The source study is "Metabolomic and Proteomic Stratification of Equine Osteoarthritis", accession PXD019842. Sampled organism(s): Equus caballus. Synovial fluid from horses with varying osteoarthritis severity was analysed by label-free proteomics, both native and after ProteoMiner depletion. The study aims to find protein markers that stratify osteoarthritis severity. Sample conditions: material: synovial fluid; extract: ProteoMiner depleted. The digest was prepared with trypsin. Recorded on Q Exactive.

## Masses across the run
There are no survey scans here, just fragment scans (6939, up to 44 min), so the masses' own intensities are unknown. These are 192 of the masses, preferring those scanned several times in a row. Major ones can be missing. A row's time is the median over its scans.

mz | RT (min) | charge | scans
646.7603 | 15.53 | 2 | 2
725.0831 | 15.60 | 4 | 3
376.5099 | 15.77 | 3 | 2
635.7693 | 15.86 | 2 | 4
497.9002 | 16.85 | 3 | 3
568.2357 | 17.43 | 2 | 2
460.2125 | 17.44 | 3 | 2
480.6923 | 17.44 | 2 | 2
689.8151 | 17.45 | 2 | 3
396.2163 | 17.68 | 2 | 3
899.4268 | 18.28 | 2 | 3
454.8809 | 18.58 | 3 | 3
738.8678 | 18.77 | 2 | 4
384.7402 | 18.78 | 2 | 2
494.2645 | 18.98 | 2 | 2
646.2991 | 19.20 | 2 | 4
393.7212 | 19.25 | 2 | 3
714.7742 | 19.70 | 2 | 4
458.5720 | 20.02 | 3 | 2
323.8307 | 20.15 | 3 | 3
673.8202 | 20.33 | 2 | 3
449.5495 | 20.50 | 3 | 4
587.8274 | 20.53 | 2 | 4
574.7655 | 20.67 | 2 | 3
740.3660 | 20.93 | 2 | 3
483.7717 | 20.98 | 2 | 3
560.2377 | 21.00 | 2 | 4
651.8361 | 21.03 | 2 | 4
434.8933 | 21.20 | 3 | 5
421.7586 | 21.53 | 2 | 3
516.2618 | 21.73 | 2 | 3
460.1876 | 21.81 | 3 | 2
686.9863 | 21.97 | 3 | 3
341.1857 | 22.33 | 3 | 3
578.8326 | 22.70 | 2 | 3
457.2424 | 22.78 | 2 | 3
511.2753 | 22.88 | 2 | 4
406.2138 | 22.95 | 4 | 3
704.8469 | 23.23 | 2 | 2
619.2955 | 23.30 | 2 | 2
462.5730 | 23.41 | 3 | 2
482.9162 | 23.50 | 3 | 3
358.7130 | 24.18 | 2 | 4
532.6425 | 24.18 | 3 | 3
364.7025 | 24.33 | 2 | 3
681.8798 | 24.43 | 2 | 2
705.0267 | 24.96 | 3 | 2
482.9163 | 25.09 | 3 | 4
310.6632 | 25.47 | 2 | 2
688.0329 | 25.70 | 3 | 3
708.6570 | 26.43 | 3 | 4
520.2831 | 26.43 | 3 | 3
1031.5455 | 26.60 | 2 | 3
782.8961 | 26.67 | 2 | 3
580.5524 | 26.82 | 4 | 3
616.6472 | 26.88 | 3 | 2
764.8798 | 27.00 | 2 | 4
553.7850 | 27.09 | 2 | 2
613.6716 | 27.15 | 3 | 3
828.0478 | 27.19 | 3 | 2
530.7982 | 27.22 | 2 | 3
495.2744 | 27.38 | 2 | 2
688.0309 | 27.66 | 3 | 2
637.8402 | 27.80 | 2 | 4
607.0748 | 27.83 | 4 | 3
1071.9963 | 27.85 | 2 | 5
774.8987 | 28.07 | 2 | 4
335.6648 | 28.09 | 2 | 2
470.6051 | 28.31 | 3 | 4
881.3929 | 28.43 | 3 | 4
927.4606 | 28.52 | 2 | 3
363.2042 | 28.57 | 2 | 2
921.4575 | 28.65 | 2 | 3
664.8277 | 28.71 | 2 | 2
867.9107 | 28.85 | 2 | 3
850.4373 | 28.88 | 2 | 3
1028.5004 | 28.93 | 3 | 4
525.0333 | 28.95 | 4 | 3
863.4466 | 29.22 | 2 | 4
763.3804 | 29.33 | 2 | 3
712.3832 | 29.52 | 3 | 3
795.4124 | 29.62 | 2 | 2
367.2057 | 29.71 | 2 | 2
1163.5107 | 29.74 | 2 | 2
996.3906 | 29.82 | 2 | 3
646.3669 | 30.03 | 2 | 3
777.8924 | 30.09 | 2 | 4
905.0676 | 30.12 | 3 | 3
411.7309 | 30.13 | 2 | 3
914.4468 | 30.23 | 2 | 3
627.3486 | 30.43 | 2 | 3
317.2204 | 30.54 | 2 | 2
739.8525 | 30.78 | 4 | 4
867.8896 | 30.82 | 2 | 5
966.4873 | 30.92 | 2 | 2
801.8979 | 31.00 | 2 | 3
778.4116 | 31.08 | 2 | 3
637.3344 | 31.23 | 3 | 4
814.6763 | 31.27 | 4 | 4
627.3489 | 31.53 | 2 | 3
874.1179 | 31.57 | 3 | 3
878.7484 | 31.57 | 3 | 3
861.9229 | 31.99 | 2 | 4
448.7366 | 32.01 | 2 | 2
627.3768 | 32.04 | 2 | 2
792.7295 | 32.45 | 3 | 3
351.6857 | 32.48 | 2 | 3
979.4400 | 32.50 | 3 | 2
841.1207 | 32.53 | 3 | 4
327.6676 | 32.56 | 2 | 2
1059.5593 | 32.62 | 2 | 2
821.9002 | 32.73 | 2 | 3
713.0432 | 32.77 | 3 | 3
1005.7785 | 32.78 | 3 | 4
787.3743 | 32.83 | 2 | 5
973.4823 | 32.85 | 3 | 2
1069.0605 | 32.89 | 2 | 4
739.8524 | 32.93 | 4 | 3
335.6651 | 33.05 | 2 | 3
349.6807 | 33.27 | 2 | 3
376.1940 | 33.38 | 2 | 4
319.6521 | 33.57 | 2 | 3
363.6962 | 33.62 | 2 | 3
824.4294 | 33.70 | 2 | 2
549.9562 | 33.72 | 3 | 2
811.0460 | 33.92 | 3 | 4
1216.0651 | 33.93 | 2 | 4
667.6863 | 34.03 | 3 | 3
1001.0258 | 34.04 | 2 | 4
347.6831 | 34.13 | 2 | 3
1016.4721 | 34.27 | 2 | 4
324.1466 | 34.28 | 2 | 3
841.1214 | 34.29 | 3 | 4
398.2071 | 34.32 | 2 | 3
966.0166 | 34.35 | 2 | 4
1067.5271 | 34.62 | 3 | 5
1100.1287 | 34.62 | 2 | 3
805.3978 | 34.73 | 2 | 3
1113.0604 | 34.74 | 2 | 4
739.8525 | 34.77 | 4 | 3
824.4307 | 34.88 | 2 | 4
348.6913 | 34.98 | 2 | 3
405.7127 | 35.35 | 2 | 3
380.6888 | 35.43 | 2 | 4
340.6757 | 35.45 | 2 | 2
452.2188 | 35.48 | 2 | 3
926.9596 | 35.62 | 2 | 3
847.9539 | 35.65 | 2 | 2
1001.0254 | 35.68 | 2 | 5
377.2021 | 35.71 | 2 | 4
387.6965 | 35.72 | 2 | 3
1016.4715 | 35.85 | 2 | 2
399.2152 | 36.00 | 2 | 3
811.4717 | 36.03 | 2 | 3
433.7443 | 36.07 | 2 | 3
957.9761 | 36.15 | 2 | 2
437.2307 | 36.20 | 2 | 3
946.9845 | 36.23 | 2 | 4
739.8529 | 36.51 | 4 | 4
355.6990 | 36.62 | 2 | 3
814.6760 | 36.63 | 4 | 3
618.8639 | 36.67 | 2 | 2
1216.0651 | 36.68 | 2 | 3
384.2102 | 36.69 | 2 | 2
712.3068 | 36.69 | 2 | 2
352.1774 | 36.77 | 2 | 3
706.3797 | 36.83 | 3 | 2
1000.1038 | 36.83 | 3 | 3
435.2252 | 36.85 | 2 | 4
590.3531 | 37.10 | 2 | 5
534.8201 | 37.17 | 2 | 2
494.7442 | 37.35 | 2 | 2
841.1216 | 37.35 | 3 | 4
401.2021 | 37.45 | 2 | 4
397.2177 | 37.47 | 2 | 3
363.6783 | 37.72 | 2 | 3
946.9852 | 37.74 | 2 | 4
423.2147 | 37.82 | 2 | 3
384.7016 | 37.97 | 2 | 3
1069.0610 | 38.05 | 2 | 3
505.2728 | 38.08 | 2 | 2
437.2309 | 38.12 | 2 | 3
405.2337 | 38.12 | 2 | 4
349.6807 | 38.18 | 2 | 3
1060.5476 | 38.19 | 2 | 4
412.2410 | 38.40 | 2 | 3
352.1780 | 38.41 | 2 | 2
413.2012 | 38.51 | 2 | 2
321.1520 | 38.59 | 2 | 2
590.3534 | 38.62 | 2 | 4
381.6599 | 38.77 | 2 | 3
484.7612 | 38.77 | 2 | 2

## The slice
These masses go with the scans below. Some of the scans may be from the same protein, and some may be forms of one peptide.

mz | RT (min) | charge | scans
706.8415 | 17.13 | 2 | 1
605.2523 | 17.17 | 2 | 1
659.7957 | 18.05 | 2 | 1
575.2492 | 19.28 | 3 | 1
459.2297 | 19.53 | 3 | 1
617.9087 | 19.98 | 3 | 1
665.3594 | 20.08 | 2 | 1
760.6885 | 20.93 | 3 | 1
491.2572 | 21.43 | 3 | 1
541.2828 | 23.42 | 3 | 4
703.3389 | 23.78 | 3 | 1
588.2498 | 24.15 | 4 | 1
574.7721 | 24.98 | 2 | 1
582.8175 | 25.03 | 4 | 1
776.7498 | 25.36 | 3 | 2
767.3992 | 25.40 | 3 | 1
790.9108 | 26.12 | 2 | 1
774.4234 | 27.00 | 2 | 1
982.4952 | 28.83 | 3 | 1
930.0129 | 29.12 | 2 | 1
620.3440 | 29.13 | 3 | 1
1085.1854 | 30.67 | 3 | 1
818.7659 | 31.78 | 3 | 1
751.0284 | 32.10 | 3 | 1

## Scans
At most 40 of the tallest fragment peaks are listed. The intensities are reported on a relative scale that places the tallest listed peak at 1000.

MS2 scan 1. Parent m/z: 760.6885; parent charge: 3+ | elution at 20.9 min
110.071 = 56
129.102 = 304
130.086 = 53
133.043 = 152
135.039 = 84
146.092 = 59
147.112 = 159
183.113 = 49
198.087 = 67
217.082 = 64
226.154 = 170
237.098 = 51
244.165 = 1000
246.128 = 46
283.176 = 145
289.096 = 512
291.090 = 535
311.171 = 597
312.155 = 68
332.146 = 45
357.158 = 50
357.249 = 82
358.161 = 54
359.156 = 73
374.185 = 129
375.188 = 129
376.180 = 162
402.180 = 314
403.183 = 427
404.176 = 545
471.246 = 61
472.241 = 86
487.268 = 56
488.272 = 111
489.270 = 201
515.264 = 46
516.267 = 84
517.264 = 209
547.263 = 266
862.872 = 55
Proposed sequence: ISEVKEEQEDPYLNDRC[Carbamidomethyl]R
Confidence in the match: 60%
From: Fibulin-1 (FBLN1, A0A3Q2GXX5), if the peptide is right
Fragment annotation: imm. C(cam) at 133.043 | b2-H2O at 183.113 | y3(2+) at 246.128 | b3-H2O at 312.155 | b8(2+) at 472.241 | y8(2+) at 547.263

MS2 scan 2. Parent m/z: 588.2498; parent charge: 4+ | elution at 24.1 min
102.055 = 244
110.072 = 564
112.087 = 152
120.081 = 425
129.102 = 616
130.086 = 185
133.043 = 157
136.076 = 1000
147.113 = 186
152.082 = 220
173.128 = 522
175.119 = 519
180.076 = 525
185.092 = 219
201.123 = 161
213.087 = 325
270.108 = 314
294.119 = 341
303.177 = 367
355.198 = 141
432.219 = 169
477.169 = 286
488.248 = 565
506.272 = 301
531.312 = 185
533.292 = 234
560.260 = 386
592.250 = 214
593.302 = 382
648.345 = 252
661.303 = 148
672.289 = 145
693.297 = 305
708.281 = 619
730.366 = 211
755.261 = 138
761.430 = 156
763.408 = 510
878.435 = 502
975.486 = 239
Proposed sequence: RC[Carbamidomethyl]C[Carbamidomethyl]YDGAFRNDLETC[Carbamidomethyl]EQR
Confidence in the match: 90%
From: Complement C5 (C5, A0A9L0RMF3)
Fragment annotation: imm. E at 102.055 | imm. R-NH3 at 112.087 | imm. F at 120.081 | imm. C(cam) at 133.043 | imm. Y at 136.076 | y1 at 175.119 | y2 at 303.177 | y3 at 432.219 | b3 at 477.169 | y4 at 592.250 | y5 at 693.297 | b11(2+) at 708.281 | b5 at 755.261

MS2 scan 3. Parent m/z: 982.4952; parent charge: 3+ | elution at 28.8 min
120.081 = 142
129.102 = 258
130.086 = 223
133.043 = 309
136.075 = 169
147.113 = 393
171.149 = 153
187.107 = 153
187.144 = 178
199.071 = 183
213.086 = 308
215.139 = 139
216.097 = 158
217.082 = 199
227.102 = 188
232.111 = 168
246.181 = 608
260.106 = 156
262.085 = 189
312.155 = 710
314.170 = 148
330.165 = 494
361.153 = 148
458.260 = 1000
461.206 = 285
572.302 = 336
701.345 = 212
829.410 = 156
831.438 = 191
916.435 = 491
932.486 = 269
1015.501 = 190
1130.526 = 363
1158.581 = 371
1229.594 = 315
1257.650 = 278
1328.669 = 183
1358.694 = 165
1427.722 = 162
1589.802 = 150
Proposed sequence: DTLMITRTPEVTC[Carbamidomethyl]VVVDVSQENPDVK
Confidence in the match: 99%
From: Immunoglobulin gamma 1 heavy chain constant region (IGHC1, Q95M34)
Fragment annotation: y1-H2O at 129.102 | y1-NH3 at 130.086 | imm. C(cam) at 133.043 | y1 at 147.113 | internal VS at 187.107 | internal TL-CO at 187.144 | b2-H2O at 199.071 | internal PD at 213.086 | internal TL at 215.139 | internal SQ at 216.097 | b2 at 217.082 | internal PE at 227.102 | internal C[Carbamidomethyl]V-CO at 232.111 | y2 at 246.181 | internal C[Carbamidomethyl]V at 260.106 | internal TC[Carbamidomethyl] at 262.085 | b3-H2O at 312.155 | internal VVD at 314.170 | b3 at 330.165 | internal VTC[Carbamidomethyl] at 361.153 | y4 at 458.260 | b4 at 461.206 | y5 at 572.302 | y6 at 701.345 | y7 at 829.410 | b7 at 831.438 | y8 at 916.435 | b8 at 932.486 | y9 at 1015.501 | y10 at 1130.526 | b10 at 1158.581 | y11 at 1229.594 | b11 at 1257.650 | y12 at 1328.669 | b12 at 1358.694

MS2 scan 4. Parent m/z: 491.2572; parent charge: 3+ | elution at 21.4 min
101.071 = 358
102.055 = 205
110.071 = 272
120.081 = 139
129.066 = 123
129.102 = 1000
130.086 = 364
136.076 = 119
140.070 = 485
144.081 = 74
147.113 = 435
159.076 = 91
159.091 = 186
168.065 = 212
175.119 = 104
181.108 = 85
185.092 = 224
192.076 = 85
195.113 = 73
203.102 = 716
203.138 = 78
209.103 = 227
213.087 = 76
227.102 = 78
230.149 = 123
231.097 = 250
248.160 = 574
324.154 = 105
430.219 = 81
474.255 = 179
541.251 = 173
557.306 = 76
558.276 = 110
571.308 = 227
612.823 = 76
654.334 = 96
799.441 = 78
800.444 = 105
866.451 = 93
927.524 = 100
Proposed sequence: TEQWSRLPPETK
Confidence in the match: 99%
From: C4a anaphylatoxin (LOC100059239, A0A9L0R7H5)
Fragment annotation: imm. Q at 101.071 | imm. E at 102.055 | y1-H2O at 129.102 | y1-NH3 at 130.086 | y1 at 147.113 | imm. W at 159.091 | internal PP at 195.113 | a2 at 203.102 | b2-H2O at 213.087 | internal PE at 227.102 | y2-H2O at 230.149 | b2 at 231.097 | y2 at 248.160 | internal PPE at 324.154 | internal WSR at 430.219 | y4 at 474.255 | y9(2+) at 557.306 | internal QWSR at 558.276 | y5 at 571.308 | y10-NH3(2+) at 612.823 | y8 at 927.524

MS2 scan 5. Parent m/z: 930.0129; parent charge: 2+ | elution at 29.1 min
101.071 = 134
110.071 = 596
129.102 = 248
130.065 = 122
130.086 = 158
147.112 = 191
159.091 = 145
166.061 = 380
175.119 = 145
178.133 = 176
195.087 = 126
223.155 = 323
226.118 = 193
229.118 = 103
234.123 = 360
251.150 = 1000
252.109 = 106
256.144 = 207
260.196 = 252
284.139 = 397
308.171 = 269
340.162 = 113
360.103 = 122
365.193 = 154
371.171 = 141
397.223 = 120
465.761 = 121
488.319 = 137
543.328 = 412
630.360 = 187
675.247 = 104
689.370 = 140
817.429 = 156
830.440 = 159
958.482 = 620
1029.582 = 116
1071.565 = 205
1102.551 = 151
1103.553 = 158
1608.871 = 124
Proposed sequence: LHGGPQVQLVAESPWLK
Confidence in the match: 99%
From: C4a anaphylatoxin (LOC100059239, A0A9L0R7H5)
Fragment annotation: imm. Q at 101.071 | imm. H at 110.071 | y1-H2O at 129.102 | y1-NH3 at 130.086 | y1 at 147.112 | imm. W at 159.091 | internal HG at 195.087 | a2 at 223.155 | internal PQ at 226.118 | b2 at 251.150 | internal HGG at 252.109 | internal PW-CO at 256.144 | y2 at 260.196 | internal PW at 284.139 | b3 at 308.171 | internal GGPQ at 340.162 | b4 at 365.193 | internal SPW at 371.171 | internal PWL at 397.223 | b9(2+) at 465.761 | y4 at 543.328 | y5 at 630.360 | b7 at 689.370 | b8 at 817.429 | y7 at 830.440 | b10 at 1029.582 | y15 at 1608.871

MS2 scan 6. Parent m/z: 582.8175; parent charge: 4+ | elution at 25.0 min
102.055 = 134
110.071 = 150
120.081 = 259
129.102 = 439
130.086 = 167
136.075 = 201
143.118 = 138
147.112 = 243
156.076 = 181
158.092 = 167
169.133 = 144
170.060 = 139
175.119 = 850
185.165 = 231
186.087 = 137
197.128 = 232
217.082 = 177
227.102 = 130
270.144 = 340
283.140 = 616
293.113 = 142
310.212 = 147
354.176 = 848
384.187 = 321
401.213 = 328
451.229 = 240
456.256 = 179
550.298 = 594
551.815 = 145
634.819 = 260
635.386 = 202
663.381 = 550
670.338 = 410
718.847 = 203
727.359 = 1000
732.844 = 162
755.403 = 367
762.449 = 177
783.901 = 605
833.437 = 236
Proposed sequence: PGQAPVLVINANNERPSGIPER
Confidence in the match: 90%
Fragment annotation: imm. E at 102.055 | y1-NH3 at 158.092 | internal PV-CO at 169.133 | y1 at 175.119 | internal GQ at 186.087 | internal PV at 197.128 | internal PE at 227.102 | b3 at 283.140 | internal PVL at 310.212 | b4 at 354.176 | y3-NH3 at 384.187 | y3 at 401.213 | b5 at 451.229 | y8(2+) at 456.256 | b6 at 550.298 | y11(2+) at 634.819 | a7 at 635.386 | b7 at 663.381 | y12(2+) at 670.338 | y13-NH3(2+) at 718.847 | y13(2+) at 727.359 | y7 at 755.403 | b8 at 762.449 | y14(2+) at 783.901 | y15(2+) at 833.437

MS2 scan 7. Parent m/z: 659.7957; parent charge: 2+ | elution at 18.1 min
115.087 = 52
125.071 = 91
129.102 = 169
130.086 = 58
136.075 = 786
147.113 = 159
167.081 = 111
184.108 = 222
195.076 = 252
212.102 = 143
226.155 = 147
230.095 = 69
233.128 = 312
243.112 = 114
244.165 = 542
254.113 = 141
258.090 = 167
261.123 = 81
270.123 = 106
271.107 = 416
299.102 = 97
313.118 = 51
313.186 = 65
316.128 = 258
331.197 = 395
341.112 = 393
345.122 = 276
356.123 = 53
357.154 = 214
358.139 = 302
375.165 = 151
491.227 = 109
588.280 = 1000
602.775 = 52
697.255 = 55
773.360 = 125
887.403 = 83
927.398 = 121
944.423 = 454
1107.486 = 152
Proposed sequence: NPYGNNAPC[Carbamidomethyl]SPK
Confidence in the match: 99%
From: C4a anaphylatoxin (LOC100059239, A0A9L0R7H5)
Fragment annotation: y1-H2O at 129.102 | y1-NH3 at 130.086 | imm. Y at 136.075 | y1 at 147.113 | a2 at 184.108 | b2-NH3 at 195.076 | b2 at 212.102 | y2-H2O at 226.155 | internal PC[Carbamidomethyl]-CO at 230.095 | internal PY-CO at 233.128 | y2 at 244.165 | internal PC[Carbamidomethyl] at 258.090 | internal PY at 261.123 | y3-H2O at 313.186 | y3 at 331.197 | internal PC[Carbamidomethyl]S at 345.122 | b3-H2O at 357.154 | b3-NH3 at 358.139 | b3 at 375.165 | y4 at 491.227 | y5 at 588.280 | y11(2+) at 602.775 | y7 at 773.360 | y8 at 887.403 | y9-NH3 at 927.398 | y9 at 944.423 | y10 at 1107.486

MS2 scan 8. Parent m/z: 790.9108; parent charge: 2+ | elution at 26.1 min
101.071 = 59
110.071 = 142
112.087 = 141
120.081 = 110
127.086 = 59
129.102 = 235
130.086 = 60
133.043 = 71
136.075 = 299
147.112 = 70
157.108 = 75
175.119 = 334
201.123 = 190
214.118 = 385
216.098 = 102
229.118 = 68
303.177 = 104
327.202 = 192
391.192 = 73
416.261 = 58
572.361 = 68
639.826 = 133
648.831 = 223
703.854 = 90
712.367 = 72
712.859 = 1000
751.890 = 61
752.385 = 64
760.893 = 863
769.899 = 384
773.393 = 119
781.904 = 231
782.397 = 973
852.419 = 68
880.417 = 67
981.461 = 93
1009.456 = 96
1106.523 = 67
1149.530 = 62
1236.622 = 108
Proposed sequence: VNLAPFSEELRQR with a sodium ion in place of a proton (+21.982 Da) (unlocalised)
Confidence in the match: 90%
From: Apolipoprotein A-I (APOA1, A0A9L0RR06)
Fragment annotation: imm. Q at 101.071 | imm. R-NH3 at 112.087 | imm. F at 120.081 | y1-H2O at 157.108 | y1 at 175.119 | b2 at 214.118 | y2 at 303.177 | b3 at 327.202 | y4 at 572.361 | b11(2+) at 639.826 | b12(2+) at 703.854 | b7-NH3 at 712.367 | precursor-H2O(2+) at 781.904 | precursor-NH3(2+) at 782.397 | a8 at 852.419 | b8 at 880.417 | a9 at 981.461 | b9 at 1009.456

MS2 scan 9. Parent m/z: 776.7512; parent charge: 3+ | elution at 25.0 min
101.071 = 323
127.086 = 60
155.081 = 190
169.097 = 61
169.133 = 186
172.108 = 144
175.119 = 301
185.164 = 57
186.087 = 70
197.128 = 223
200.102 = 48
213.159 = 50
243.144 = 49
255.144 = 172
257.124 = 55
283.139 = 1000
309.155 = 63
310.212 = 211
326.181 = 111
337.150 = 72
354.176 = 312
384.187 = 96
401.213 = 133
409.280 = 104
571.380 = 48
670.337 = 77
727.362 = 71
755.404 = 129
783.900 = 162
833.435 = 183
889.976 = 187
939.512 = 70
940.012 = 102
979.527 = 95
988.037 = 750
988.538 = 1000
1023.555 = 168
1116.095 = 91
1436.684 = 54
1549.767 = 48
The same neutral mass as scan 6, at another charge and at about the same time. The peaks in common include that scan's b4, y1, y3, y7, y12(2+), y13(2+), y14(2+) and y15(2+).
Proposed sequence: PGQAPVLVINANNERPSGIPER
Confidence in the match: 55%
Alternatives: PGQAPVLVIDPSNERPSGIPER (prob. 30%)
The evidence is split between these peptides.
Fragment annotation, assuming the first: imm. Q at 101.071 | a2 at 127.086 | b2 at 155.081 | internal AP at 169.097 | internal PV-CO at 169.133 | internal QA-CO at 172.108 | y1 at 175.119 | internal VL-CO at 185.164 | internal GQ at 186.087 | internal PV at 197.128 | internal QA at 200.102 | internal VL at 213.159 | a3 at 255.144 | internal GQA at 257.124 | b3 at 283.139 | internal PVL at 310.212 | a4 at 326.181 | b4-NH3 at 337.150 | b4 at 354.176 | y3-NH3 at 384.187 | y3 at 401.213 | internal PVLV at 409.280 | y12(2+) at 670.337 | y13(2+) at 727.362 | y7 at 755.404 | y14(2+) at 783.900 | y15(2+) at 833.435 | y16(2+) at 889.976 | y17(2+) at 939.512 | y17(2+) 13C at 940.012 | y18-NH3(2+) at 979.527 | y18(2+) at 988.037 | y18(2+) 13C at 988.538 | y19(2+) at 1023.555 | y21(2+) at 1116.095 | y13-NH3 at 1436.684 | y14-NH3 at 1549.767

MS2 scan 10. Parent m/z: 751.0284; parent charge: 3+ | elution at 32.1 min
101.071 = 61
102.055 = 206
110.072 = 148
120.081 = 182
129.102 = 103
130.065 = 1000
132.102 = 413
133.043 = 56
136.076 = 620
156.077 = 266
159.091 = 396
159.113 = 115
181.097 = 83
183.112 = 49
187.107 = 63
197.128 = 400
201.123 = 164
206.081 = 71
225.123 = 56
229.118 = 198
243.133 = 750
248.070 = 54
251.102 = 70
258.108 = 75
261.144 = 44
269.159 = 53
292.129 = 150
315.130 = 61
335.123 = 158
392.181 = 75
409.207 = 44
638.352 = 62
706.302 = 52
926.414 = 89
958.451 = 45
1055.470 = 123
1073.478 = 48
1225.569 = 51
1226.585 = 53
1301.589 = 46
Proposed sequence: LDYQEGLPGREISC[Carbamidomethyl]WSVEL
Confidence in the match: 90%
From: Inter-alpha-trypsin inhibitor heavy chain 4 (ITIH4, A0A3Q2H3F6)
Fragment annotation: imm. Q at 101.071 | imm. E at 102.055 | y1 at 132.102 | imm. C(cam) at 133.043 | imm. Y at 136.076 | imm. W at 159.091 | internal SV-CO at 159.113 | internal SV at 187.107 | a2 at 201.123 | b2 at 229.118 | y2-H2O at 243.133 | internal SC[Carbamidomethyl] at 248.070 | internal QE at 258.108 | y2 at 261.144 | internal YQ at 292.129 | internal QEG at 315.130 | b3 at 392.181 | b6 at 706.302

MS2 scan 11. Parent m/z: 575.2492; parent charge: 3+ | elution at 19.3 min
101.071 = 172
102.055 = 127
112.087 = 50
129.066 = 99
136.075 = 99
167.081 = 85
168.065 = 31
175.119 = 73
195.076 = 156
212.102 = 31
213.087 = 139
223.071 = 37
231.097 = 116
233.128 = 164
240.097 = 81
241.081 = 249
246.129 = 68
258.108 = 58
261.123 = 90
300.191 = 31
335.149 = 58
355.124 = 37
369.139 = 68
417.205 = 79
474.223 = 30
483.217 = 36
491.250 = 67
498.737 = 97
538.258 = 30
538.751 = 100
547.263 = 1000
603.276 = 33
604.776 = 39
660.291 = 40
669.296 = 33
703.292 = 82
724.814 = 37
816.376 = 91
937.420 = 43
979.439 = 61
Proposed sequence: EEQEDPYLNDRC[Carbamidomethyl]R
Confidence in the match: 98%
From: Fibulin-1 (FBLN1, A0A3Q2GXX5)
Fragment annotation: imm. Q at 101.071 | a1 at 102.055 | imm. R-NH3 at 112.087 | imm. Y at 136.075 | y1 at 175.119 | internal DP at 213.087 | a2 at 231.097 | internal PY-CO at 233.128 | internal EQ-H2O at 240.097 | b2-H2O at 241.081 | y3(2+) at 246.129 | internal EQ at 258.108 | internal PY at 261.123 | y2 at 335.149 | b3-H2O at 369.139 | y6(2+) at 417.205 | y3-NH3 at 474.223 | y3 at 491.250 | y7(2+) at 498.737 | y8-H2O(2+) at 538.258 | y8-NH3(2+) at 538.751 | y8(2+) at 547.263 | internal PYLND at 603.276 | y9(2+) at 604.776 | y10-H2O(2+) at 660.291 | y10(2+) at 669.296 | y5-NH3 at 703.292 | y11-NH3(2+) at 724.814 | y6-NH3 at 816.376 | y7-NH3 at 979.439

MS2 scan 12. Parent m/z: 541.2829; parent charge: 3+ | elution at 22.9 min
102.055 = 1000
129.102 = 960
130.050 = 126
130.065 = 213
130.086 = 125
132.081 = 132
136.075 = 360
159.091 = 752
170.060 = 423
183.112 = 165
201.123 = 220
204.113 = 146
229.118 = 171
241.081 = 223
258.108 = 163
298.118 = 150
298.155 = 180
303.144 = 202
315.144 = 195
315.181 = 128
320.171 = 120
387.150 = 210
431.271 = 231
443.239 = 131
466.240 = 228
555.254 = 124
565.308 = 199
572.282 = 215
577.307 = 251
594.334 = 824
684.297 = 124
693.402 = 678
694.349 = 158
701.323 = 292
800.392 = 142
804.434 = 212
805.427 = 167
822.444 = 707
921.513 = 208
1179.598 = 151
Proposed sequence: KWQEEVEVYRQK
Confidence in the match: 99%
From: Apolipoprotein A-I (APOA1, A0A9L0RR06)
Fragment annotation: imm. E at 102.055 | y1-H2O at 129.102 | y1-NH3 at 130.086 | imm. Y at 136.075 | imm. W at 159.091 | internal EV-CO at 201.123 | internal EV at 229.118 | internal QE at 258.108 | b2-NH3 at 298.155 | internal WQ at 315.144 | b2 at 315.181 | internal YR at 320.171 | internal QEE at 387.150 | y3 at 431.271 | b3 at 443.239 | b4-NH3 at 555.254 | b4 at 572.282 | y4-NH3 at 577.307 | y4 at 594.334 | b5-NH3 at 684.297 | y5 at 693.402 | b5 at 701.323 | b6 at 800.392 | y6-H2O at 804.434 | y6 at 822.444 | y7 at 921.513 | y9 at 1179.598

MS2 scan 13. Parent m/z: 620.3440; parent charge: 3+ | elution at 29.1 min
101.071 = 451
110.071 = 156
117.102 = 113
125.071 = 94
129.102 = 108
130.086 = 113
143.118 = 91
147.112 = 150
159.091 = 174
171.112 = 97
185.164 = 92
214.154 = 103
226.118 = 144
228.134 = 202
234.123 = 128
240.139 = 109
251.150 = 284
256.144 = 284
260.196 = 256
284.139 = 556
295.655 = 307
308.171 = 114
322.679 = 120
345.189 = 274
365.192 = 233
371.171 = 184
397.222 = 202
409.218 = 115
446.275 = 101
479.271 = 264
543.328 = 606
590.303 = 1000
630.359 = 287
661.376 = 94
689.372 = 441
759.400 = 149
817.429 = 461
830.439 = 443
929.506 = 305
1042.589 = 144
The same neutral mass as scan 5, in a different charge state and at about the same time. Recurring here: scan 5's b4, b7, b8, y1, y2, y4, y5 and y7.
Proposed sequence: LHGGPQVQLVAESPWLK
Confidence in the match: 99%
From: C4a anaphylatoxin (LOC100059239, A0A9L0R7H5)
Fragment annotation: imm. Q at 101.071 | imm. H at 110.071 | y1-H2O at 129.102 | y1-NH3 at 130.086 | internal VA-CO at 143.118 | y1 at 147.112 | imm. W at 159.091 | internal VA at 171.112 | internal PQ at 226.118 | internal QV at 228.134 | b2 at 251.150 | internal PW-CO at 256.144 | y2 at 260.196 | internal PW at 284.139 | b6(2+) at 295.655 | b3 at 308.171 | b7(2+) at 345.189 | b4 at 365.192 | internal SPW at 371.171 | internal PWL at 397.222 | b8(2+) at 409.218 | y3 at 446.275 | y4 at 543.328 | b6 at 590.303 | y5 at 630.359 | a7 at 661.376 | b7 at 689.372 | y6 at 759.400 | b8 at 817.429 | y7 at 830.439 | y8 at 929.506 | y9 at 1042.589

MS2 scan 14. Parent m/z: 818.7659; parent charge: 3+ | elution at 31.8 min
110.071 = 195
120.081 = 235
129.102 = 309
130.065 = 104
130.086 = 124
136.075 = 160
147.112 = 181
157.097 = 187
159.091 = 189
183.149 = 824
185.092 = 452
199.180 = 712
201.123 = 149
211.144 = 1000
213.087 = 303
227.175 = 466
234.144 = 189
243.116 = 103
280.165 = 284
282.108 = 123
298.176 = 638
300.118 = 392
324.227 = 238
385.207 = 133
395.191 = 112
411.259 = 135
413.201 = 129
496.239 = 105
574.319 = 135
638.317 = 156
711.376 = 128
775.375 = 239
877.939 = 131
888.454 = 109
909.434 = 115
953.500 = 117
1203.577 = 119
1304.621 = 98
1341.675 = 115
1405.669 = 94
Proposed sequence: LLSPLLPDSLTTWEIHGM[Oxidation]SLSK
Confidence in the match: 99%
From: C4a anaphylatoxin (LOC100059239, A0A9L0R7H5)
Fragment annotation: imm. H at 110.071 | y1-H2O at 129.102 | y1-NH3 at 130.086 | y1 at 147.112 | imm. W at 159.091 | a2 at 199.180 | b2 at 227.175 | y2 at 234.144 | internal LSP-H2O at 280.165 | internal PDS-H2O at 282.108 | internal LSP at 298.176 | internal PDS at 300.118 | internal PLL at 324.227 | b4 at 411.259 | internal LPDS at 413.201 | y6-CH4SO at 574.319 | y6 at 638.317 | y7-CH4SO at 711.376 | y7 at 775.375 | y8 at 888.454 | y16(2+) at 909.434 | y9-CH4SO at 953.500 | y10 at 1203.577 | y11 at 1304.621 | y12-CH4SO at 1341.675 | y12 at 1405.669

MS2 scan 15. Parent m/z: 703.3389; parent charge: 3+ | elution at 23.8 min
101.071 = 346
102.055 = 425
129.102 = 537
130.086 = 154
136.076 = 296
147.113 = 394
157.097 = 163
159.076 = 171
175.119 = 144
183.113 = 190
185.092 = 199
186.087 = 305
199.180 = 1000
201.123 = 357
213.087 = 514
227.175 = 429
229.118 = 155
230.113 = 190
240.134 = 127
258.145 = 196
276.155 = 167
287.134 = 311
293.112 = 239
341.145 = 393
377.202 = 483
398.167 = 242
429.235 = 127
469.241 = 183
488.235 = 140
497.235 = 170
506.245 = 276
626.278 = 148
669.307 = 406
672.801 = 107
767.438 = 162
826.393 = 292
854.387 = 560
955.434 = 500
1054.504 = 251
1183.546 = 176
Proposed sequence: LLSDPDQGVEVTGQYETEK
Confidence in the match: 99%
From: Inter-alpha-trypsin inhibitor heavy chain 4 (ITIH4, A0A3Q2H3F6)
Fragment annotation: imm. Q at 101.071 | imm. E at 102.055 | y1-H2O at 129.102 | y1-NH3 at 130.086 | imm. Y at 136.076 | y1 at 147.113 | internal GV at 157.097 | internal TG at 159.076 | internal LS-H2O at 183.113 | internal DP-CO at 185.092 | internal QG at 186.087 | a2 at 199.180 | internal LS at 201.123 | internal DP at 213.087 | b2 at 227.175 | internal VE at 229.118 | y2-H2O at 258.145 | y2 at 276.155 | internal TGQ at 287.134 | internal YE at 293.112 | internal PDQ at 341.145 | y3 at 377.202 | internal PDQG at 398.167 | b4 at 429.235 | y4-H2O at 488.235 | internal PDQGV at 497.235 | y4 at 506.245 | internal PDQGVE at 626.278 | y5 at 669.307 | b8 at 826.393 | y7 at 854.387 | y8 at 955.434 | b10 at 1054.504 | y10 at 1183.546

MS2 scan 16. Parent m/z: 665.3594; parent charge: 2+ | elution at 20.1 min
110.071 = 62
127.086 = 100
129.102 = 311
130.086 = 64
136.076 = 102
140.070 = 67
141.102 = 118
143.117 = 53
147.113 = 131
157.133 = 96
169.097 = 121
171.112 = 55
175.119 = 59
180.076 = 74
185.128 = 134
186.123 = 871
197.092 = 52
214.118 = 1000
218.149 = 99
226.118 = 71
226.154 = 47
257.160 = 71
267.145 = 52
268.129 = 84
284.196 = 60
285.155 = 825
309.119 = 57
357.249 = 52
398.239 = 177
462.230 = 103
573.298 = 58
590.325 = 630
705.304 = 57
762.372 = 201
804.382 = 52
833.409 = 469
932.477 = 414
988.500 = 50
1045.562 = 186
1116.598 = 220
Proposed sequence: NVALVAGDTRDAK
Confidence in the match: 99%
From: Extracellular matrix protein 1 (ECM1, F6QYS3)
Fragment annotation: y1-H2O at 129.102 | y1-NH3 at 130.086 | internal VA-CO at 143.117 | y1 at 147.113 | internal AL-CO at 157.133 | internal VA at 171.112 | internal AL at 185.128 | a2 at 186.123 | b2-NH3 at 197.092 | b2 at 214.118 | y2 at 218.149 | a3 at 257.160 | b3-H2O at 267.145 | b3-NH3 at 268.129 | internal VAL at 284.196 | b3 at 285.155 | b4 at 398.239 | y5-NH3 at 573.298 | y5 at 590.325 | y7 at 762.372 | y8 at 833.409 | y9 at 932.477 | y10 at 1045.562 | y11 at 1116.598

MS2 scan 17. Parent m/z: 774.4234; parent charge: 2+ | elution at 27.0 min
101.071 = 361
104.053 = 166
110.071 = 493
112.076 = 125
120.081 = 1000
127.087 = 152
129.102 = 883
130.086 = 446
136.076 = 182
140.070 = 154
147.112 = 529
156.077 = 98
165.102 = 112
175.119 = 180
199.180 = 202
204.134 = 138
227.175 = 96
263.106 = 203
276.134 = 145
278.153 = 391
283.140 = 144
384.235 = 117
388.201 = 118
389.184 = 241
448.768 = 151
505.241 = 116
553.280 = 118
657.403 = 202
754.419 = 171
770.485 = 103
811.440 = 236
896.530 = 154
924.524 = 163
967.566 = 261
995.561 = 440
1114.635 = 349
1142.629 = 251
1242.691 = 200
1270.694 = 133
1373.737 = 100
Proposed sequence: LNRQLEGLAFQMK
Confidence in the match: 99%
From: Apolipoprotein A-IV (APOA4, A0A5F5PEE6)
Fragment annotation: imm. Q at 101.071 | imm. M at 104.053 | imm. F at 120.081 | y1-H2O at 129.102 | y1-NH3 at 130.086 | y1 at 147.112 | internal FQ at 276.134 | y2 at 278.153 | b3 at 384.235 | y3-H2O at 388.201 | y3-NH3 at 389.184 | y4 at 553.280 | b6 at 754.419 | b7 at 811.440 | a8 at 896.530 | b8 at 924.524 | a9 at 967.566 | b9 at 995.561 | a10 at 1114.635 | b10 at 1142.629 | a11 at 1242.691 | b11 at 1270.694

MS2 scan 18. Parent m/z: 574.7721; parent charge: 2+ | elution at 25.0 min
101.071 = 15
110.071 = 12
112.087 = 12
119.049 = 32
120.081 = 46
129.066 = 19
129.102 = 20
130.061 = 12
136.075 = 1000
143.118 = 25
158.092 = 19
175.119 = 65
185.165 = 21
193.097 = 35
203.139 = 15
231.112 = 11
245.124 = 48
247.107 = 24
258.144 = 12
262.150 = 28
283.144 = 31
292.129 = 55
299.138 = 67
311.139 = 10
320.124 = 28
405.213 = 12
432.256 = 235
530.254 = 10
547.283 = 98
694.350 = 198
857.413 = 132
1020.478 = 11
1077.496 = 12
Proposed sequence: AGYYFDGISR
Confidence in the match: 99%
From: Fibulin-1 (FBLN1, A0A3Q2GXX5)
Fragment annotation: a2 at 101.071 | imm. R-NH3 at 112.087 | imm. F at 120.081 | b2 at 129.066 | imm. Y at 136.075 | y1-NH3 at 158.092 | y1 at 175.119 | y2-NH3 at 245.124 | internal GIS at 258.144 | y2 at 262.150 | internal YF-CO at 283.144 | b3 at 292.129 | internal YF at 311.139 | internal FDG at 320.124 | y4 at 432.256 | y5-NH3 at 530.254 | y5 at 547.283 | y6 at 694.350 | y7 at 857.413 | y8 at 1020.478 | y9 at 1077.496

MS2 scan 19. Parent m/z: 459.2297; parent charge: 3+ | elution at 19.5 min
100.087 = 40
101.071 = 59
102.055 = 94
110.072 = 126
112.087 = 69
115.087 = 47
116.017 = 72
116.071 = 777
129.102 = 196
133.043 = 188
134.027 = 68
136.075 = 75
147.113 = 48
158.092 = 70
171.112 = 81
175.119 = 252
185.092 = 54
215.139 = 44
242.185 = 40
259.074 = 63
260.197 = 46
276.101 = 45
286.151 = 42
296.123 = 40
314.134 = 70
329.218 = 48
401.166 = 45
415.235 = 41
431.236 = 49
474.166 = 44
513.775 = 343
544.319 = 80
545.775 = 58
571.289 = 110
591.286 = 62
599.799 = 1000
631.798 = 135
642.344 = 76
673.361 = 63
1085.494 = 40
Proposed sequence: IGDNM[Oxidation]RELQQR
Confidence in the match: 99%
From: Apolipoprotein A-IV (APOA4, A0A5F5PEE6)
Fragment annotation: imm. Q at 101.071 | imm. E at 102.055 | imm. R-NH3 at 112.087 | y1-NH3 at 158.092 | b2 at 171.112 | y1 at 175.119 | y2-NH3 at 286.151 | y6(2+) at 415.235 | y3 at 431.236 | y8-CH4SO(2+) at 513.775 | y4 at 544.319 | y8(2+) at 545.775 | y10-CH4SO(2+) at 599.799 | y10(2+) at 631.798 | y5 at 673.361

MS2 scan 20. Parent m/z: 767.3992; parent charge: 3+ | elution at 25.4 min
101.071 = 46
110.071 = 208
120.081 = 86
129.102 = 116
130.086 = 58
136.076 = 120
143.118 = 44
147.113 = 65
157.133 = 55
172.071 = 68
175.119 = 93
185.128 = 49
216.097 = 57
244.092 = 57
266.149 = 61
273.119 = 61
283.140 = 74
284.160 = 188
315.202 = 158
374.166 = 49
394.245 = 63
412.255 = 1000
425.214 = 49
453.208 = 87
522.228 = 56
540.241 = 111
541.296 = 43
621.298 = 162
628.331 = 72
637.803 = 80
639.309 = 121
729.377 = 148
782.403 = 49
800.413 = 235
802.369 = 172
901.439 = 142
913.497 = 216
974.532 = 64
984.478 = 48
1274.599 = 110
Proposed sequence: SDIHSVYVTTNGIIATSEPPAK
Confidence in the match: 99%
From: Nidogen-1 (NID1, F6XH19)
Fragment annotation: imm. H at 110.071 | y1-H2O at 129.102 | y1-NH3 at 130.086 | imm. Y at 136.076 | y1 at 147.113 | internal IA-CO at 157.133 | internal NG at 172.071 | internal IA at 185.128 | internal TN at 216.097 | internal PPA at 266.149 | internal TNG at 273.119 | y3 at 315.202 | internal TTNG at 374.166 | y4-H2O at 394.245 | y4 at 412.255 | a4 at 425.214 | b4 at 453.208 | b5-H2O at 522.228 | b5 at 540.241 | y5 at 541.296 | b6-H2O at 621.298 | y6 at 628.331 | b12(2+) at 637.803 | b6 at 639.309 | y7 at 729.377 | y8-H2O at 782.403 | y8 at 800.413 | b7 at 802.369 | b8 at 901.439 | y9 at 913.497 | b9-H2O at 984.478 | b12 at 1274.599

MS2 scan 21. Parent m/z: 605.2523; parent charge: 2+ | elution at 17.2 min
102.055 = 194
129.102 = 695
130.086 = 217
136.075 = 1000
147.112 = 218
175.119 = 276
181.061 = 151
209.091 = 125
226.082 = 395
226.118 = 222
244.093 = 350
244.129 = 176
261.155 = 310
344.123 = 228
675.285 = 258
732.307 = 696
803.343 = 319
Proposed sequence: ENYAGPNC[Carbamidomethyl]ER
Confidence in the match: 99%
From: Laminin subunit alpha-4 (LAMA4, F6ZDJ2)
Fragment annotation: a1 at 102.055 | imm. Y at 136.075 | y1 at 175.119 | b2-H2O at 226.082 | internal AGP at 226.118 | b2 at 244.093 | y5 at 675.285 | y6 at 732.307 | y7 at 803.343

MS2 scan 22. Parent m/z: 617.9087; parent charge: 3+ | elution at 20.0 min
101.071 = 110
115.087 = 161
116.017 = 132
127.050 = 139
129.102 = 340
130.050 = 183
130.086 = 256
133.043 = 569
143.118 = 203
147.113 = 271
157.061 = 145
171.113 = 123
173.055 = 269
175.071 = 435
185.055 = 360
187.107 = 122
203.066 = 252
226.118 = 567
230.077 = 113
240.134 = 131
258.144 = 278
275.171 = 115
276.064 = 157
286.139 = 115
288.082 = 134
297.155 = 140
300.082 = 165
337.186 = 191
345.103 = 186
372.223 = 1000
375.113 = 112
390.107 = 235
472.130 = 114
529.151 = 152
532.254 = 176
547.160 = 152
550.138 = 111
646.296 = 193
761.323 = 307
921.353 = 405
Proposed sequence: DSDGDGIGDVC[Carbamidomethyl]DNC[Carbamidomethyl]PQK
Confidence in the match: 99%
From: Cartilage oligomeric matrix protein (COMP, F6U3D3)
Fragment annotation: imm. Q at 101.071 | y1-H2O at 129.102 | y1-NH3 at 130.086 | imm. C(cam) at 133.043 | internal GI-CO at 143.118 | y1 at 147.113 | internal GI at 171.113 | internal DG at 173.055 | a2 at 175.071 | b2-H2O at 185.055 | b2 at 203.066 | internal PQ at 226.118 | internal DN at 230.077 | y2-NH3 at 258.144 | y2 at 275.171 | internal C[Carbamidomethyl]D at 276.064 | internal DGI at 286.139 | internal DGD at 288.082 | b3-H2O at 300.082 | internal DGDG at 345.103 | y3 at 372.223 | b4 at 375.113 | internal C[Carbamidomethyl]DN at 390.107 | b5-H2O at 472.130 | b6-H2O at 529.151 | y4 at 532.254 | b6 at 547.160 | internal C[Carbamidomethyl]DNC[Carbamidomethyl] at 550.138 | y5 at 646.296 | y6 at 761.323 | y7 at 921.353

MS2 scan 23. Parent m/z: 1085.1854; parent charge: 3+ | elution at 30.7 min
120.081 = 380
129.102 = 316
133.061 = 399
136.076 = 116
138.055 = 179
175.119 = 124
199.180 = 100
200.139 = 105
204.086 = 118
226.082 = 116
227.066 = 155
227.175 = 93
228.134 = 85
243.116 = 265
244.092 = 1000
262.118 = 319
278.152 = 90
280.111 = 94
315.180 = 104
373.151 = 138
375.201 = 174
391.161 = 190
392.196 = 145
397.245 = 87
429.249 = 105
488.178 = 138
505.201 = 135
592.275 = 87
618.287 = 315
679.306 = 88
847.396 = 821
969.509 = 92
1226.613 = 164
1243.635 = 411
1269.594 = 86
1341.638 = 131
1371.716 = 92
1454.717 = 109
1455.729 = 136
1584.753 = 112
Proposed sequence: DQFNLVC[Carbamidomethyl]FNEEATQWKPSLVPASAENMK
Confidence in the match: 90%
From: Inter-alpha-trypsin inhibitor heavy chain 4 (ITIH4, A0A3Q2H3F6)
Fragment annotation: imm. F at 120.081 | y1-H2O at 129.102 | internal NL-CO at 200.139 | b2-H2O at 226.082 | b2-NH3 at 227.066 | internal NL at 228.134 | b2 at 244.092 | internal FN at 262.118 | y2 at 278.152 | internal WK at 315.180 | b3-H2O at 373.151 | internal FNL at 375.201 | b3 at 391.161 | y3 at 392.196 | internal PSLV at 397.245 | b4-NH3 at 488.178 | b4 at 505.201 | y5 at 592.275 | b5 at 618.287 | y6 at 679.306 | y8 at 847.396 | y12-NH3 at 1226.613 | y12 at 1243.635 | y13 at 1371.716

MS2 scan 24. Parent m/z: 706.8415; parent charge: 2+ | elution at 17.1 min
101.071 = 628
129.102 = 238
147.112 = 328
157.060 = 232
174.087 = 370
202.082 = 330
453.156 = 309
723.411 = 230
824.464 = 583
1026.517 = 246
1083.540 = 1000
Proposed sequence: NSQGSDTAYRVSK
Confidence in the match: 99%
From: Collagen type XI alpha 1 chain (COL11A1, A0A5F5PZG0)
Fragment annotation: imm. Q at 101.071 | y1-H2O at 129.102 | y1 at 147.112 | a2 at 174.087 | b2 at 202.082 | y6 at 723.411 | y7 at 824.464 | y9 at 1026.517 | y10 at 1083.540

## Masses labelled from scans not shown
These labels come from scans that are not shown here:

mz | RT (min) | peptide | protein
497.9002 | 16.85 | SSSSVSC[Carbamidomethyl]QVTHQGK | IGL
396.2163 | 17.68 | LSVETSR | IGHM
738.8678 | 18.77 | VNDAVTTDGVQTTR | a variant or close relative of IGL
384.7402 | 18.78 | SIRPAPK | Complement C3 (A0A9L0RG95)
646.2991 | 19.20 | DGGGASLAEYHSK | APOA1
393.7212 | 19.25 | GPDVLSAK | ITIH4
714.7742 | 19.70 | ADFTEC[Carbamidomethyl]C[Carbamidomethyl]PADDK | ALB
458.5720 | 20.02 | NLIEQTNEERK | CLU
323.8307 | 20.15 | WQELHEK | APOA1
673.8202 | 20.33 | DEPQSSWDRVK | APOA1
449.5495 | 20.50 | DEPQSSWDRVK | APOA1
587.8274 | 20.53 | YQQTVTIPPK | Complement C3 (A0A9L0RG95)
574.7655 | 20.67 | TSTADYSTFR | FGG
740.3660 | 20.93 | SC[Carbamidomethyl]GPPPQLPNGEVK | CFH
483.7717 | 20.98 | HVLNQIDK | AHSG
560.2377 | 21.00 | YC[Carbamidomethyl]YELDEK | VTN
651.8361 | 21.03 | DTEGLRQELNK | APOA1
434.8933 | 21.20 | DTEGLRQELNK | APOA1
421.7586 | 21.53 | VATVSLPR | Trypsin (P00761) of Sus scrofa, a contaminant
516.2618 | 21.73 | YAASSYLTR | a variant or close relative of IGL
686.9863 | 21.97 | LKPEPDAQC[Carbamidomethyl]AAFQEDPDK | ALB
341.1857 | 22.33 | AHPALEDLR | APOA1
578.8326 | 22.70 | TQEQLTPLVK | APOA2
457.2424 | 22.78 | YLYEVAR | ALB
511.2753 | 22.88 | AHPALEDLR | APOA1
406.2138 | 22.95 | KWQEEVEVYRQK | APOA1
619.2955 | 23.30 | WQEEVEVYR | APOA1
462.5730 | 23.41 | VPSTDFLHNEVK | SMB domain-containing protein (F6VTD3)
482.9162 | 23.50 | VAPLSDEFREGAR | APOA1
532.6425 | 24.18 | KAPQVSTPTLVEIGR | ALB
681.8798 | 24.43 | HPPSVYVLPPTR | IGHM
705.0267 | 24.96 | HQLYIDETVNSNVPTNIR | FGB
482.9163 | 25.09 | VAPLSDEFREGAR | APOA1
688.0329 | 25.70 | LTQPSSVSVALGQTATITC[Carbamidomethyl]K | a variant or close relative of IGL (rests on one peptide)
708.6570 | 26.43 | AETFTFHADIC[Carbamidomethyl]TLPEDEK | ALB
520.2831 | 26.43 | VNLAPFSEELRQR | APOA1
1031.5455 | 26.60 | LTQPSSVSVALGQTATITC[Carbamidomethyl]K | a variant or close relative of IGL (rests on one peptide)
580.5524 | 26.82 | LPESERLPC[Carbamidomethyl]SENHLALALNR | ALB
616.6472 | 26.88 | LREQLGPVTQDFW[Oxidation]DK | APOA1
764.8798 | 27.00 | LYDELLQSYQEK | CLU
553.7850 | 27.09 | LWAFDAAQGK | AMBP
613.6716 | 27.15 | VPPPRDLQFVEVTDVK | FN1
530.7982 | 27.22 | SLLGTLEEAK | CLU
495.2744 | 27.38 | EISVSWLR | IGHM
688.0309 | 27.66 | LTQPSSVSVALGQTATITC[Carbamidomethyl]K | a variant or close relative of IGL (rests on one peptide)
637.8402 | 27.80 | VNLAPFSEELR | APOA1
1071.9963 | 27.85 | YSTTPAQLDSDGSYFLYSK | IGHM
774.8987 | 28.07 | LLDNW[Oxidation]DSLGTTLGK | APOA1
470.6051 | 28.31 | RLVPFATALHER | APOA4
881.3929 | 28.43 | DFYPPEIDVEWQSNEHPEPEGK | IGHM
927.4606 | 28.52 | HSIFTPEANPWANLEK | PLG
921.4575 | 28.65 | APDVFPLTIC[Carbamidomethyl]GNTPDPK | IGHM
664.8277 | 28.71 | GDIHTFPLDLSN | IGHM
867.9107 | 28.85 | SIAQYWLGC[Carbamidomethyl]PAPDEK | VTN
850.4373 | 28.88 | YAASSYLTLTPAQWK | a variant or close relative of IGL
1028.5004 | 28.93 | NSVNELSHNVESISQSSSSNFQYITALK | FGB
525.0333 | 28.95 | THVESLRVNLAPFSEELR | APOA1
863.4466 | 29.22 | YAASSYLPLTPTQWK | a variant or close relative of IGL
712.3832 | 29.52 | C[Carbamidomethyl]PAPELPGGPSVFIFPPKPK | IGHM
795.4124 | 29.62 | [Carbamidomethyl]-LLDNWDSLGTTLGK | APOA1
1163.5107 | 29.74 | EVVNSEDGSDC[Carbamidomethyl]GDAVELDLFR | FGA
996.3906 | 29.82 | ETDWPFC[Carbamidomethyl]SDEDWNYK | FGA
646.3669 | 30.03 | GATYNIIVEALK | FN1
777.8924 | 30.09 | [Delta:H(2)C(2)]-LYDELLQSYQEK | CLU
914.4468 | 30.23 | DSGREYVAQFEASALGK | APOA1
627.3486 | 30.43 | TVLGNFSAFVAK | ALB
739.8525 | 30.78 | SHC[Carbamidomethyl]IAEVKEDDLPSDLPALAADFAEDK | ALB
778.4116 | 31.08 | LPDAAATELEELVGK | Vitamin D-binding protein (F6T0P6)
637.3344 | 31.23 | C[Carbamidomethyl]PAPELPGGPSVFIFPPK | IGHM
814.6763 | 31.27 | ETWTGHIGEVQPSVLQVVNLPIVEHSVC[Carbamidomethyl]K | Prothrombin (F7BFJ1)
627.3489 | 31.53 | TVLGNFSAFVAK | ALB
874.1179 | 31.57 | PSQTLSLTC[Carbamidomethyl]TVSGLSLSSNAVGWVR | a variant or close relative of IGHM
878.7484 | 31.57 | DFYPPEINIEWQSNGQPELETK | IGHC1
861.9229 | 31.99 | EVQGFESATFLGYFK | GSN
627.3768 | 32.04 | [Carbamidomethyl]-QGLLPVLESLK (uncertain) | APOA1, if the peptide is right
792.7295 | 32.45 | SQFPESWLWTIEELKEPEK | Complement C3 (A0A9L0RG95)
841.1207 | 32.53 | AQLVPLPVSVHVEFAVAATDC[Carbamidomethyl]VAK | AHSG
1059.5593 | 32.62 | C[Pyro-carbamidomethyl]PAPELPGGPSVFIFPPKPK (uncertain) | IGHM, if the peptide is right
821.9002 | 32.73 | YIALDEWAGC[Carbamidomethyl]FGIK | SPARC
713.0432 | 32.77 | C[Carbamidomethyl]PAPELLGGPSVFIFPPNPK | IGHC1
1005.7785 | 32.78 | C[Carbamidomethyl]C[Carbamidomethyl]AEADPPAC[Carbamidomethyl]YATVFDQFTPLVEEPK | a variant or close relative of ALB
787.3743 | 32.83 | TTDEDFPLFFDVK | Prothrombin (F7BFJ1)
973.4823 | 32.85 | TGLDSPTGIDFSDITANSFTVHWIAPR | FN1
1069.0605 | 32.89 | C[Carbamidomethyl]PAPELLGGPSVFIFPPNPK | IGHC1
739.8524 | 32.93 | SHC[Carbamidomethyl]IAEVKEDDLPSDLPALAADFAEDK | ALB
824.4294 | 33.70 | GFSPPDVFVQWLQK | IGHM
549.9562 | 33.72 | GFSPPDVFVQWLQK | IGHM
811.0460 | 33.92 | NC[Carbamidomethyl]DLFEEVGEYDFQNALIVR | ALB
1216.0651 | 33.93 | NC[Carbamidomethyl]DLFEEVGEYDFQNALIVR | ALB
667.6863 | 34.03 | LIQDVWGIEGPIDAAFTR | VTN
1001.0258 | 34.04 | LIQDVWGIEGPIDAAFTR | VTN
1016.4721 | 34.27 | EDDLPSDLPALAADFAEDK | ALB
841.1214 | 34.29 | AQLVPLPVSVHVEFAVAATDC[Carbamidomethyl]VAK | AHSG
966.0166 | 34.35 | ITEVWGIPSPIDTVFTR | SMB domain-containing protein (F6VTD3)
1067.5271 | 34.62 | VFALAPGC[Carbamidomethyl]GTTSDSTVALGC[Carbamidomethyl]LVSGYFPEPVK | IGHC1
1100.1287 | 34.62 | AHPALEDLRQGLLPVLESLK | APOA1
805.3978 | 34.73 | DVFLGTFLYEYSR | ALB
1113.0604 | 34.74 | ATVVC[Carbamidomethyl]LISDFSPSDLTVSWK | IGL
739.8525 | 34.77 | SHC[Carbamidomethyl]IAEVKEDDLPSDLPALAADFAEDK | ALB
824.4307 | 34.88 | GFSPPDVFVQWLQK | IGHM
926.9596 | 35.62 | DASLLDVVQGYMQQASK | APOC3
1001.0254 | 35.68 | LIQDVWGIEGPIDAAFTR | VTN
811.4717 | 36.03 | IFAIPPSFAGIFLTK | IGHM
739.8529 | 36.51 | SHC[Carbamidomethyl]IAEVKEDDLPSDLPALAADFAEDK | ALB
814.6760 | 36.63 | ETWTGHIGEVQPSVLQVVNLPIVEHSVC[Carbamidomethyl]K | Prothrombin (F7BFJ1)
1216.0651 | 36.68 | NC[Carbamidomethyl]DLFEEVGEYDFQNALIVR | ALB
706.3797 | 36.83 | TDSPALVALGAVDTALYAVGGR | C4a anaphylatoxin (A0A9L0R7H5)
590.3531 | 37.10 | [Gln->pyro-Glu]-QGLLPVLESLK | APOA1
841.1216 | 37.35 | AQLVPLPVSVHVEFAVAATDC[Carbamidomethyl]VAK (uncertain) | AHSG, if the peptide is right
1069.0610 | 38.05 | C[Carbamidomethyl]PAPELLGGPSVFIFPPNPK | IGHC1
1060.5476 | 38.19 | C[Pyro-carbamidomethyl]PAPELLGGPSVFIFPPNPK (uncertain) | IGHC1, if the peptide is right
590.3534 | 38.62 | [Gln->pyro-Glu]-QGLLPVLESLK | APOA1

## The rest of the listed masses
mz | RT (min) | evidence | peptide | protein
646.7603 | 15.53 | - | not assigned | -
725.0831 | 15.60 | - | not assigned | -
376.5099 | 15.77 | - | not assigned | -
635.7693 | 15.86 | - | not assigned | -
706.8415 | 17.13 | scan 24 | NSQGSDTAYRVSK | COL11A1
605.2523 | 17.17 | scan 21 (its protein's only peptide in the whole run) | ENYAGPNC[Carbamidomethyl]ER | LAMA4 (rests on one peptide)
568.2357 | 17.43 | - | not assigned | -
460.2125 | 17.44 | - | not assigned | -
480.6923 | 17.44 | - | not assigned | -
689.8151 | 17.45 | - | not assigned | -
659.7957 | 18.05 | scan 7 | NPYGNNAPC[Carbamidomethyl]SPK | C4a anaphylatoxin (A0A9L0R7H5)
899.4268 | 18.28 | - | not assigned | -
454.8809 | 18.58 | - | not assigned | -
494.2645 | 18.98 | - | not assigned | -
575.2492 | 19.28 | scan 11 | EEQEDPYLNDRC[Carbamidomethyl]R | FBLN1
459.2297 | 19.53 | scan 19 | IGDNM[Oxidation]RELQQR | APOA4
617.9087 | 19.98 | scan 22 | DSDGDGIGDVC[Carbamidomethyl]DNC[Carbamidomethyl]PQK | COMP
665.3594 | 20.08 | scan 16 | NVALVAGDTRDAK | ECM1
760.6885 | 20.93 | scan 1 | ISEVKEEQEDPYLNDRC[Carbamidomethyl]R (uncertain) | FBLN1, if the peptide is right
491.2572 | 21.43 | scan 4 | TEQWSRLPPETK | C4a anaphylatoxin (A0A9L0R7H5)
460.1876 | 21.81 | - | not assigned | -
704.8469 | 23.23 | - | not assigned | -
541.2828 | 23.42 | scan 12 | KWQEEVEVYRQK | APOA1
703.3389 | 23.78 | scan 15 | LLSDPDQGVEVTGQYETEK | ITIH4
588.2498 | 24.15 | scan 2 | RC[Carbamidomethyl]C[Carbamidomethyl]YDGAFRNDLETC[Carbamidomethyl]EQR | Complement C5 (A0A9L0RMF3)
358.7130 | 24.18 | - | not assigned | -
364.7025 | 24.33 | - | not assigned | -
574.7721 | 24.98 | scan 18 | AGYYFDGISR | FBLN1
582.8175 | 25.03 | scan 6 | PGQAPVLVINANNERPSGIPER | -
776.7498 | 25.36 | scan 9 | PGQAPVLVINANNERPSGIPER (uncertain) | -
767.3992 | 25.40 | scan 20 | SDIHSVYVTTNGIIATSEPPAK | NID1
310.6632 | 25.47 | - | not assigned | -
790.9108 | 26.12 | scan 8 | VNLAPFSEELRQR with a sodium ion in place of a proton (+21.982 Da) (unlocalised) | APOA1
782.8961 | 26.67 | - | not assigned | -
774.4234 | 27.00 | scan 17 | LNRQLEGLAFQMK | APOA4
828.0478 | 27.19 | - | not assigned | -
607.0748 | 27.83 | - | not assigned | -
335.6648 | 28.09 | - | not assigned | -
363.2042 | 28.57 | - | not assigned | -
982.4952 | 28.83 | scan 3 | DTLMITRTPEVTC[Carbamidomethyl]VVVDVSQENPDVK | IGHC1
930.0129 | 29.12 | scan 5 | LHGGPQVQLVAESPWLK | C4a anaphylatoxin (A0A9L0R7H5)
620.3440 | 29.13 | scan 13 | LHGGPQVQLVAESPWLK | C4a anaphylatoxin (A0A9L0R7H5)
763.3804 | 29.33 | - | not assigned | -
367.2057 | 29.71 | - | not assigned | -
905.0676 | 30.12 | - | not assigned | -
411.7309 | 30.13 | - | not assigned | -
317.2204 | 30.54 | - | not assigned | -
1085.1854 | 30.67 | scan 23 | DQFNLVC[Carbamidomethyl]FNEEATQWKPSLVPASAENMK | ITIH4
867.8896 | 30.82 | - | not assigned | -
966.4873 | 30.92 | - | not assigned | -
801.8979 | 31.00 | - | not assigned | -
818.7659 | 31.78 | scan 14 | LLSPLLPDSLTTWEIHGM[Oxidation]SLSK | C4a anaphylatoxin (A0A9L0R7H5)
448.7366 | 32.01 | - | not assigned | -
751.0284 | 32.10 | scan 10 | LDYQEGLPGREISC[Carbamidomethyl]WSVEL | ITIH4
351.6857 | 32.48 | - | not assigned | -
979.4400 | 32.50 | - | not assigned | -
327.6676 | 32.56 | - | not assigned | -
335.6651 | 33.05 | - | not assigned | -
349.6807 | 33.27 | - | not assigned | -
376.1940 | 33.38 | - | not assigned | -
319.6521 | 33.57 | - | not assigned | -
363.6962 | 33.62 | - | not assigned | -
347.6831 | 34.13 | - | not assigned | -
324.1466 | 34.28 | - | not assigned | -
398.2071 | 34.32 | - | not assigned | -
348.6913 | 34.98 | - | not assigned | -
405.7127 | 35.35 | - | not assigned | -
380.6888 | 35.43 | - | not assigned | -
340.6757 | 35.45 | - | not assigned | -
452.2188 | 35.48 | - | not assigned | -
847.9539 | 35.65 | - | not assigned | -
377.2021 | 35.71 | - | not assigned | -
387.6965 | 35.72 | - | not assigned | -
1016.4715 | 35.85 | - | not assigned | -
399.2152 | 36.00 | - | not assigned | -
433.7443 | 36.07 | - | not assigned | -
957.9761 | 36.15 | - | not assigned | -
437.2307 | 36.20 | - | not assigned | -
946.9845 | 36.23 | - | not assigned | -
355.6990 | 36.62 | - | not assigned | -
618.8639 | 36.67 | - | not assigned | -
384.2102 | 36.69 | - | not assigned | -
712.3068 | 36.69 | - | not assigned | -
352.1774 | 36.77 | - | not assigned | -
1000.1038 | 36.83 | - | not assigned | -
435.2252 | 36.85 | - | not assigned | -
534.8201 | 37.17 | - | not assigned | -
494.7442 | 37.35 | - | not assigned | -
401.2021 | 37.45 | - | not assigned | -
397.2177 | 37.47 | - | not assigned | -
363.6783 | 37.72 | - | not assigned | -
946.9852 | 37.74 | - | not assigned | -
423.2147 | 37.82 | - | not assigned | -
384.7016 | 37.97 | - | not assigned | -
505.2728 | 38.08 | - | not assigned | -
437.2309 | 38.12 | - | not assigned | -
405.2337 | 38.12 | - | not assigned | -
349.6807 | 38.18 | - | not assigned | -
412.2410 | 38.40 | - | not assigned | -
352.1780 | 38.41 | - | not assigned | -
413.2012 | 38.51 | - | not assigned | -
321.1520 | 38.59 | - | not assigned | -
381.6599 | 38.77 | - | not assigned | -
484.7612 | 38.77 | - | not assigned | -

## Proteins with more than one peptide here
- Scans 4, 5, 7, 13 and 14: 4 peptides of C4a anaphylatoxin (LOC100059239, A0A9L0R7H5). These scans cover residues 60-71, 102-118, 794-815 and 1031-1042 of its 1744 residues.
- Scans 8 and 12: 2 peptides of Apolipoprotein A-I (APOA1, A0A9L0RR06). These scans cover residues 130-141 and 169-181 of its 251 residues.
- Scans 10, 15 and 23: 3 peptides of Inter-alpha-trypsin inhibitor heavy chain 4 (ITIH4, A0A3Q2H3F6). These scans cover residues 384-411, 813-831 and 966-984 of its 984 residues.
- Scans 11 and 18: 2 peptides of Fibulin-1 (FBLN1, A0A3Q2GXX5). These scans cover residues 171-183 and 388-397 of its 705 residues. Scan 1 may belong here too.
- Scans 17 and 19: 2 peptides of Apolipoprotein A-IV (APOA4, A0A5F5PEE6). These scans cover residues 124-134 and 234-246 of its 381 residues.